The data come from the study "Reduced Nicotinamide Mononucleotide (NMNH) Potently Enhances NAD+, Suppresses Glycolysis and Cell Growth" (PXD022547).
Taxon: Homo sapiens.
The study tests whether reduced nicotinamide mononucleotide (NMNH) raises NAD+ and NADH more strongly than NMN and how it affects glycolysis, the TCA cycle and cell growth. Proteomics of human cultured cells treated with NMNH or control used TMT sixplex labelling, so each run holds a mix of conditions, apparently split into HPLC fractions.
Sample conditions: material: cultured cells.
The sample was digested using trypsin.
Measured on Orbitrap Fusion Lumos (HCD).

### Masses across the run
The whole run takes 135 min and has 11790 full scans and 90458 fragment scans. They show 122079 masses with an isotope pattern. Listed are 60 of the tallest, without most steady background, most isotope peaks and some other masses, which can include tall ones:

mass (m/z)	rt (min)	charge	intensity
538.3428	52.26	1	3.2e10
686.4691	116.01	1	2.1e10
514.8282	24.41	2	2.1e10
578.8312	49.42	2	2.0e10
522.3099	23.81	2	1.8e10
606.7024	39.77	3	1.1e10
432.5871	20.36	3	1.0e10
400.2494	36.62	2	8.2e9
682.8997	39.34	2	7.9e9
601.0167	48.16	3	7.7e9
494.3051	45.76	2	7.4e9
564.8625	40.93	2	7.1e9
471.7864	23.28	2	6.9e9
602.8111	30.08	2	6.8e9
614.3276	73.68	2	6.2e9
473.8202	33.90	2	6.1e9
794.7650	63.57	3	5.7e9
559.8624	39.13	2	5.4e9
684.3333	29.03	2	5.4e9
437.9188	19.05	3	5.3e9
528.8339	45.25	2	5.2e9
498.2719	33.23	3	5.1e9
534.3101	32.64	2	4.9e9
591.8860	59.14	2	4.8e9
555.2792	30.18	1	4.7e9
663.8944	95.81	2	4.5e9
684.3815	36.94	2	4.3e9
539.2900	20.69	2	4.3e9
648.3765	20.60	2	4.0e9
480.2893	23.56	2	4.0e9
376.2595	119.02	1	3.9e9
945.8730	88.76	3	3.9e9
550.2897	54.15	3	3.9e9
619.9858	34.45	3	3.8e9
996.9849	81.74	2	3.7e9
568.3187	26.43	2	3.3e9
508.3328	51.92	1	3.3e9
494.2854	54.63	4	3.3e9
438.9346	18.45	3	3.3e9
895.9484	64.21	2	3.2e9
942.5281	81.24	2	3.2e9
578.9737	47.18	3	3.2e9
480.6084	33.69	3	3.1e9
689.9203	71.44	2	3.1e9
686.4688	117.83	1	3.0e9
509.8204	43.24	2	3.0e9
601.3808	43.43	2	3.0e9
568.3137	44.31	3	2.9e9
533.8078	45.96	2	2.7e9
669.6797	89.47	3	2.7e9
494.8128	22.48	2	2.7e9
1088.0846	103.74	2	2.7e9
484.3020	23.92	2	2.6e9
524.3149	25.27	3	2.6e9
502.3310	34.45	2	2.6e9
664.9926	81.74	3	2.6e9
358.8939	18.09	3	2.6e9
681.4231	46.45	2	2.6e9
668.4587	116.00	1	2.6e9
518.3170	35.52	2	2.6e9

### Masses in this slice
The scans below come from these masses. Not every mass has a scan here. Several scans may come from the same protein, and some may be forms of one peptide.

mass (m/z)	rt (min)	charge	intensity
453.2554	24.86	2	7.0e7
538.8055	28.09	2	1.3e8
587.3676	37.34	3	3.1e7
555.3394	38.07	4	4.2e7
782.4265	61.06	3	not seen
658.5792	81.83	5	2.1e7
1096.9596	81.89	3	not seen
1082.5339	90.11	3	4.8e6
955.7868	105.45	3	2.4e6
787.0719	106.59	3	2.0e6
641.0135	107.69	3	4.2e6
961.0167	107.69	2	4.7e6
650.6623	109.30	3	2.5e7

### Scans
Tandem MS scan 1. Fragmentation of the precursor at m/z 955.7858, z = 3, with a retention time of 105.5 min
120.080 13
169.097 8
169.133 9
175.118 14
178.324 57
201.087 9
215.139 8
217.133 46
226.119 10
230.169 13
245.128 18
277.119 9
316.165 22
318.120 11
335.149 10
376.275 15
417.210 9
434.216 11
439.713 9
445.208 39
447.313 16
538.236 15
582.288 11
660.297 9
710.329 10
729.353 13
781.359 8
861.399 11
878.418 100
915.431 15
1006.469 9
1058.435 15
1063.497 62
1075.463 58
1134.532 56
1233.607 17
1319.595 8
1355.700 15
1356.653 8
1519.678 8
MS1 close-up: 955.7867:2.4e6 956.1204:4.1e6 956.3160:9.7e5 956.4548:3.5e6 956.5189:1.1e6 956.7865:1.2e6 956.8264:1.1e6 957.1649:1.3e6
Peak assignments: 120.080 = Imm-F | 169.097 = internal PA | 175.118 = y1 | 201.087 = internal AE | 217.133 = a2 | 226.119 = internal PQ | 245.128 = b2 | 277.119 = internal FE | 316.165 = internal PFA | 318.120 = y2-NH3 | 335.149 = y2 | 434.216 = y3 | 439.713 = y7^2 | 445.208 = internal PFAE | 582.288 = internal PQLNE | 710.329 = y5 | 729.353 = b6 | 781.359 = y6 | 861.399 = y7-NH3 | 878.418 = y7 | 915.431 = b7 | 1006.469 = y8 | 1058.435 = b8-NH3 | 1063.497 = y9 | 1075.463 = b8 | 1134.532 = y10 | 1233.607 = y11 | 1319.595 = b10 | 1519.678 = b12
Best candidate: FPQLNEWC[Carbamidomethyl]PFAELVAGQPAFEVC[Carbamidomethyl]R (0.99)

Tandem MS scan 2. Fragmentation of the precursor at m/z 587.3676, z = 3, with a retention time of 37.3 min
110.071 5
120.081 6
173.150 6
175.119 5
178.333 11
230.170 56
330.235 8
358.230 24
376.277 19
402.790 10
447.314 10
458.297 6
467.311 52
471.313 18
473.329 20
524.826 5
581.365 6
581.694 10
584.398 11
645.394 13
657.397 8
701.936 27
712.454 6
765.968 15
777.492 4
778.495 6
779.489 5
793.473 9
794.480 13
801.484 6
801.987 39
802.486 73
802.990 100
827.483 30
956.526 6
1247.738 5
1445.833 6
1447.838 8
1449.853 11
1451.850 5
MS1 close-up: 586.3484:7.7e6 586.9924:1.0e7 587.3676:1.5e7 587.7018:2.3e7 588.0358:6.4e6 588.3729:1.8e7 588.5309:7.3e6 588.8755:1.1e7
Peak assignments: 230.170 = intact tag | 330.235 = a1 | 358.230 = b1 | 376.277 = y1 | 402.790 = y3^2 | 447.314 = y2 | 467.311 = y4^2 | 471.313 = b2 | 524.826 = y5^2 | 581.365 = precursor-H2O^3 | 581.694 = precursor-NH3^3 | 584.398 = b3 | 645.394 = y7^2 | 657.397 = b7^2 | 701.936 = y8^2 | 712.454 = b4 | 827.483 = b5 | 956.526 = b6
Best candidate: [TMT6plex]-QLLQDEK[TMT6plex]AK[TMT6plex] (0.99)

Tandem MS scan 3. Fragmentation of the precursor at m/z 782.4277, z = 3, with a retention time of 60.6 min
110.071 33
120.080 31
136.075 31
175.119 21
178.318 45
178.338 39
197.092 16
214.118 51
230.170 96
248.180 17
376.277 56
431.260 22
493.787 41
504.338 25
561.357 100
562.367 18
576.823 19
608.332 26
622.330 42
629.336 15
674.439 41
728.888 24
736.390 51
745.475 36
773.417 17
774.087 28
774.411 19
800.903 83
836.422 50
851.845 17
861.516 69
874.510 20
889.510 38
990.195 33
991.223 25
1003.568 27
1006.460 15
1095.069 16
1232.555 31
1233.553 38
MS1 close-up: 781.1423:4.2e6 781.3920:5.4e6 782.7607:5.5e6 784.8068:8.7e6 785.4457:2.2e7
Peak assignments: 136.075 = Imm-Y | 230.170 = intact tag | 376.277 = y1 | 493.787 = b7^2 | 504.338 = y2 | 561.357 = y3 | 622.330 = b9^2 | 674.439 = y4 | 728.888 = y11^2 | 736.390 = b11^2 | 745.475 = y5 | 773.417 = b5-NH3 | 800.903 = b12^2 | 836.422 = b13^2 | 861.516 = a6 | 874.510 = y6 | 889.510 = b6 | 1003.568 = y7
Best candidate: [TMT6plex]-GRPYSVPPC[Carbamidomethyl]VEEALGQK[TMT6plex] (0.99)

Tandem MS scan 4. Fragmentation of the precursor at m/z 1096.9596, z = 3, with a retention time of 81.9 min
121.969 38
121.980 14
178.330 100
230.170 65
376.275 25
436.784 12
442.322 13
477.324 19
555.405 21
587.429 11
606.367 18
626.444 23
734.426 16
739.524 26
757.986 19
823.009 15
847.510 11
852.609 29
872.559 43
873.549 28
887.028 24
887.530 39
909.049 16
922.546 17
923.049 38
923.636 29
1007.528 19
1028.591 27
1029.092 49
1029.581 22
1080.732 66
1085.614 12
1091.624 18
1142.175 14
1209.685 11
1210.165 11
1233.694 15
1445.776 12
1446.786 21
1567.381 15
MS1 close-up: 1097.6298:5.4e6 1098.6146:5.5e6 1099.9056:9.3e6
Peak assignments: 230.170 = intact tag | 376.275 = y1 | 436.784 = b4^2 | 477.324 = y2 | 587.429 = b1 | 606.367 = y3 | 626.444 = b2-H2O | 734.426 = y4 | 739.524 = b3-H2O | 757.986 = b7^2 | 847.510 = y5 | 872.559 = b4 | 887.028 = b9^2 | 887.530 = b9^2 isotope | 922.546 = b10^2 | 923.049 = b10^2 isotope | 1007.528 = y6 | 1028.591 = b12^2 | 1029.092 = b12^2 isotope | 1233.694 = y8 | 1445.776 = y10
Best candidate: [TMT6plex]-K[TMT6plex]GLDWVK[TMT6plex]EEAPDILC[Carbamidomethyl]LQETK[TMT6plex] (0.99)

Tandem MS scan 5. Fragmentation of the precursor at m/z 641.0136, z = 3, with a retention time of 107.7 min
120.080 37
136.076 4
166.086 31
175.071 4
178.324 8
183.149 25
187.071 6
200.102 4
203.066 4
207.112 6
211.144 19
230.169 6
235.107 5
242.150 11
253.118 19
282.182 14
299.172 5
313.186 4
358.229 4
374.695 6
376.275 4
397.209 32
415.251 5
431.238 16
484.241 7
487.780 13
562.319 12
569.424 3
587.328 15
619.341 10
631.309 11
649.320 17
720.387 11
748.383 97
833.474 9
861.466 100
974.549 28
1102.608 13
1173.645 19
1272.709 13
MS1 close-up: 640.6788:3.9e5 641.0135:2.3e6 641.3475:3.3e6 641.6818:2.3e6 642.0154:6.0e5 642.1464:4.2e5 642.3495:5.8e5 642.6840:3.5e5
Peak assignments: 120.080 = Imm-F | 166.086 = y1 | 175.071 = internal DS-CO | 183.149 = internal PL-CO | 187.071 = internal GE | 200.102 = internal QA | 203.066 = internal DS | 211.144 = internal PL | 230.169 = intact tag | 235.107 = y2-H2O | 242.150 = internal LQ | 253.118 = y2 | 282.182 = internal PLA | 299.172 = internal QAV | 313.186 = internal LQA | 358.229 = b1 | 397.209 = internal PLAD | 415.251 = b2 | 484.241 = internal PLADS | 562.319 = b3 | 619.341 = b4 | 631.309 = y6-H2O | 649.320 = y6 | 720.387 = a5 | 748.383 = b5 | 833.474 = a6 | 861.466 = b6 | 974.549 = b7 | 1102.608 = b8 | 1173.645 = b9 | 1272.709 = b10
Best candidate: [TMT6plex]-QGFGELLQAVPLADSF (0.99)

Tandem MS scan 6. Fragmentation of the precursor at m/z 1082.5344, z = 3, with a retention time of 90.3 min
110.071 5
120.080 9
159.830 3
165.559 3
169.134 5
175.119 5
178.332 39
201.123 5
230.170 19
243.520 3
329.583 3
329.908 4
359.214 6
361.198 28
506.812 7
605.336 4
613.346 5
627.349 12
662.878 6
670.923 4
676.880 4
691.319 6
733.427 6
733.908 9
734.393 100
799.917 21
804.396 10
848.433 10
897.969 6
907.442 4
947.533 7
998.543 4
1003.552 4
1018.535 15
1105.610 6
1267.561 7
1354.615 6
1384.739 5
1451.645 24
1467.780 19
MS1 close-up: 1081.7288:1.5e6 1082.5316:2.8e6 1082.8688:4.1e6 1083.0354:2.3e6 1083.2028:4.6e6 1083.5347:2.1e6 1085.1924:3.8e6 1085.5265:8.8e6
Peak assignments: 120.080 = Imm-F | 175.119 = y1 | 201.123 = internal TV | 230.170 = intact tag | 361.198 = y2 | 627.349 = b9^2 | 676.880 = b10^2 | 691.319 = y5 | 734.393 = b11^2 | 799.917 = b12^2 | 804.396 = y6 | 848.433 = b13^2 | 897.969 = b14^2 | 998.543 = b6 | 1267.561 = y10 | 1354.615 = y11 | 1451.645 = y12 | 1467.780 = b11
Best candidate: [TMT6plex]-RPLWESGPTVDMPVPSSFNDISQDWR (0.99)

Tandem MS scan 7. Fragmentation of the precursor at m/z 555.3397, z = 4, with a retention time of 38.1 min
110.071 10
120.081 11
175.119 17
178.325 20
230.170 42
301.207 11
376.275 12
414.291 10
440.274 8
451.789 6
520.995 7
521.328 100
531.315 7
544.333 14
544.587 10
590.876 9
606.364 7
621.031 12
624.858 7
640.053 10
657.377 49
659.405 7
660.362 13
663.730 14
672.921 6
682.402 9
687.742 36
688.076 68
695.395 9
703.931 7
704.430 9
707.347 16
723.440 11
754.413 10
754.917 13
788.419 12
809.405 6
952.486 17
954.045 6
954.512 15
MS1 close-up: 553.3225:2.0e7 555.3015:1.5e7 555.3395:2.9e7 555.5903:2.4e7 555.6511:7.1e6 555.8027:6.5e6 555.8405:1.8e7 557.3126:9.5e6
Peak assignments: 230.170 = intact tag | 301.207 = b1 | 376.275 = y1 | 414.291 = b2 | 521.328 = y9^3 | 606.364 = y3 | 640.053 = y12^3 | 657.377 = b4 | 672.921 = y7-NH3^2 | 723.440 = y8-NH3^2
Best candidate: [TMT6plex]-AIQDVTIK[TMT6plex]REETK[TMT6plex] (0.90)

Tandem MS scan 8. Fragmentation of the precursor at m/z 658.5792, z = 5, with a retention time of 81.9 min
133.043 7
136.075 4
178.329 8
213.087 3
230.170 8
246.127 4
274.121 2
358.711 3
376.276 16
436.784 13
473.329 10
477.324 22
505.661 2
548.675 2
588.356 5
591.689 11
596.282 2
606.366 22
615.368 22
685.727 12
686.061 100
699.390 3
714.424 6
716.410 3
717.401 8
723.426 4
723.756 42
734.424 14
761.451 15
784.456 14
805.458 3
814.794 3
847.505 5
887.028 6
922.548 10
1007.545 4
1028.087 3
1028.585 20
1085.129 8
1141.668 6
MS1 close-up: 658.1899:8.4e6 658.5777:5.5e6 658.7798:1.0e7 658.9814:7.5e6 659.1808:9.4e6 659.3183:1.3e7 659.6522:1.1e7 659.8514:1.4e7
Same neutral mass as scan 4, at another charge and at about the same time. Recurring here: scan 4's b10^2, b12^2, y1, y2, y3, y4, y5 and y6.
Peak assignments: 133.043 = Imm-C(cam) | 213.087 = internal PD | 230.170 = intact tag | 246.127 = internal LC[Carbamidomethyl]-CO | 274.121 = internal LC[Carbamidomethyl] | 358.711 = y4-H2O^2 | 376.276 = y1 | 436.784 = b4^2 | 477.324 = y2 | 505.661 = b7^3 | 548.675 = b8^3 | 588.356 = y3-H2O | 591.689 = b9^3 | 606.366 = y3 | 615.368 = b10^3 | 686.061 = b12^3 | 716.410 = y4-H2O | 717.401 = y4-NH3 | 723.756 = b13^3 | 734.424 = y4 | 761.451 = b14^3 | 814.794 = b15^3 | 847.505 = y5 | 887.028 = b9^2 | 922.548 = b10^2 | 1007.545 = y6 | 1028.585 = b12^2 | 1085.129 = b13^2 | 1141.668 = b14^2
Best candidate: [TMT6plex]-K[TMT6plex]GLDWVK[TMT6plex]EEAPDILC[Carbamidomethyl]LQETK[TMT6plex] (0.99)

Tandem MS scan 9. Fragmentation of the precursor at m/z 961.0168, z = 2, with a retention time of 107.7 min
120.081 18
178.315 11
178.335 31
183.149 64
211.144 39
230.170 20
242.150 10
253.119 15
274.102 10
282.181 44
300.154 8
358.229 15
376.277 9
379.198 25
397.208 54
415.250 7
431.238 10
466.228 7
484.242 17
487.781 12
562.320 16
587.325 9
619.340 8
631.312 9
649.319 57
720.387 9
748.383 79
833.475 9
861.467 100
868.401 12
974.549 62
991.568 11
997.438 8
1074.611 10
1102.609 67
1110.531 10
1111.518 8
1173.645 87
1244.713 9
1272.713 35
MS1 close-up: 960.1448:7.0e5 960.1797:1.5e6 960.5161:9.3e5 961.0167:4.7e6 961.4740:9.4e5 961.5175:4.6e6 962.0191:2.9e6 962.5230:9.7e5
The same neutral mass as scan 5, at another charge and at about the same time. Shared peaks include that scan's b5, b6, b7, b8, b9, b10, y2 and y6.
Peak assignments: 120.081 = Imm-F | 183.149 = internal PL-CO | 211.144 = internal PL | 230.170 = intact tag | 242.150 = internal LQ | 253.119 = y2 | 274.102 = internal ADS | 282.181 = internal PLA | 300.154 = internal GEL | 358.229 = b1 | 397.208 = internal PLAD | 415.250 = b2 | 484.242 = internal PLADS | 562.320 = b3 | 619.340 = b4 | 631.312 = y6-H2O | 649.319 = y6 | 720.387 = a5 | 748.383 = b5 | 833.475 = a6 | 861.467 = b6 | 974.549 = b7 | 1074.611 = a8 | 1102.609 = b8 | 1173.645 = b9 | 1244.713 = a10 | 1272.713 = b10
Best candidate: [TMT6plex]-QGFGELLQAVPLADSF (0.99)

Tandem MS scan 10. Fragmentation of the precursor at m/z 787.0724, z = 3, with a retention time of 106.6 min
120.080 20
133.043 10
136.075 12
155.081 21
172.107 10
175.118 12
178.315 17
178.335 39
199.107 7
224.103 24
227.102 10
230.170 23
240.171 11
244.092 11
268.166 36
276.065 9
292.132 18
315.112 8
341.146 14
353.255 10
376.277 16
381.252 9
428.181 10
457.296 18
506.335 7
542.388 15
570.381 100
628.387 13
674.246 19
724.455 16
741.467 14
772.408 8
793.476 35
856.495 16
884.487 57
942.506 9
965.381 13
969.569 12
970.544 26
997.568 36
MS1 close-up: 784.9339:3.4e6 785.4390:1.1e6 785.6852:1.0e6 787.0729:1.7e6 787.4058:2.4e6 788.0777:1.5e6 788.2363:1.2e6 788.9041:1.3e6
Peak assignments: -
Best candidate: unassigned

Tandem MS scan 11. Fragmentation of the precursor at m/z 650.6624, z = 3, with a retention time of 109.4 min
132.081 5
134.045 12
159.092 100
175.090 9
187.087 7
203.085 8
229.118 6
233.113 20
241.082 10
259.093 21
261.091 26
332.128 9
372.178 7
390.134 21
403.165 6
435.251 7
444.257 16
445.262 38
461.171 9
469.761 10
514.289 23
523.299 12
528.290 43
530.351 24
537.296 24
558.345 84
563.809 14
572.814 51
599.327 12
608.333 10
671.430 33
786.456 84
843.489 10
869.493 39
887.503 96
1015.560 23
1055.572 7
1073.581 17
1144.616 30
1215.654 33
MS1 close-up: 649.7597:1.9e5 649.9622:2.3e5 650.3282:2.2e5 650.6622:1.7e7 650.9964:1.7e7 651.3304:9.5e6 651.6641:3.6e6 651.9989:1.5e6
Peak assignments: -
Best candidate: unidentified

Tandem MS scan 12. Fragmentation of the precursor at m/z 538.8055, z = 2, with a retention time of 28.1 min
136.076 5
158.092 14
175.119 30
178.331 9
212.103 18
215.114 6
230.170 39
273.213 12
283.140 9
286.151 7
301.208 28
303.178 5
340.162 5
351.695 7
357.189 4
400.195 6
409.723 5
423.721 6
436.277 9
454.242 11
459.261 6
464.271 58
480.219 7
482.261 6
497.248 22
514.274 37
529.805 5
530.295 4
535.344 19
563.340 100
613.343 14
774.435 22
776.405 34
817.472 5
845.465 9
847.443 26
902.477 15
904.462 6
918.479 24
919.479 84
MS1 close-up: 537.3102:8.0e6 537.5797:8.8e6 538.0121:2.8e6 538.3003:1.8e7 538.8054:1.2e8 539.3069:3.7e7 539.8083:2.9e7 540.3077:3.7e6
Peak assignments: 136.076 = Imm-Y | 158.092 = y1-NH3 | 175.119 = y1 | 212.103 = internal PN | 215.114 = y2-NH3 | 230.170 = intact tag | 273.213 = a1 | 283.140 = internal PNA | 286.151 = y3-NH3 | 301.208 = b1 | 303.178 = y3 | 340.162 = internal PNAG | 400.195 = y4-NH3 | 436.277 = a2 | 464.271 = b2 | 497.248 = y5-NH3 | 514.274 = y5 | 529.805 = precursor-H2O^2 | 530.295 = precursor-NH3^2 | 535.344 = a3 | 563.340 = b3 | 613.343 = y6 | 774.435 = b5 | 776.405 = y7 | 817.472 = a6 | 845.465 = b6
Best candidate: [TMT6plex]-AYVPNAGR (0.99)

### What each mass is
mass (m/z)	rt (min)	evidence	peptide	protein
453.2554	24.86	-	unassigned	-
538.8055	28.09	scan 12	[TMT6plex]-AYVPNAGR	APEX1
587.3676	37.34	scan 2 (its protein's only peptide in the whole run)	[TMT6plex]-QLLQDEK[TMT6plex]AK[TMT6plex]	TAX1BP1 (rests on one peptide)
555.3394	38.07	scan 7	[TMT6plex]-AIQDVTIK[TMT6plex]REETK[TMT6plex]	RNF214
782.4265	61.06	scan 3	[TMT6plex]-GRPYSVPPC[Carbamidomethyl]VEEALGQK[TMT6plex]	NCAPH2
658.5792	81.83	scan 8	[TMT6plex]-K[TMT6plex]GLDWVK[TMT6plex]EEAPDILC[Carbamidomethyl]LQETK[TMT6plex]	APEX1
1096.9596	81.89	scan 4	[TMT6plex]-K[TMT6plex]GLDWVK[TMT6plex]EEAPDILC[Carbamidomethyl]LQETK[TMT6plex]	APEX1
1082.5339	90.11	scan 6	[TMT6plex]-RPLWESGPTVDMPVPSSFNDISQDWR	GUSB
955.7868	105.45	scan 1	FPQLNEWC[Carbamidomethyl]PFAELVAGQPAFEVC[Carbamidomethyl]R	NCAPH2
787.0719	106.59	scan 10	unassigned	-
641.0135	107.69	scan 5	[TMT6plex]-QGFGELLQAVPLADSF	APEX1
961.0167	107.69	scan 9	[TMT6plex]-QGFGELLQAVPLADSF	APEX1
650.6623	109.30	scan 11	unassigned	-

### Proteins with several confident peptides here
- Scans 1 and 3: 2 peptides of Condensin-2 complex subunit H2 (NCAPH2, Q6IBW4). These scans cover residues 334-350 and 528-551 of its 605 residues.
- Scans 4, 5, 8, 9 and 12: 3 peptides of DNA repair nuclease/redox regulator APEX1 (APEX1, P27695). These scans cover residues 79-98, 170-177 and 238-253 of its 318 residues.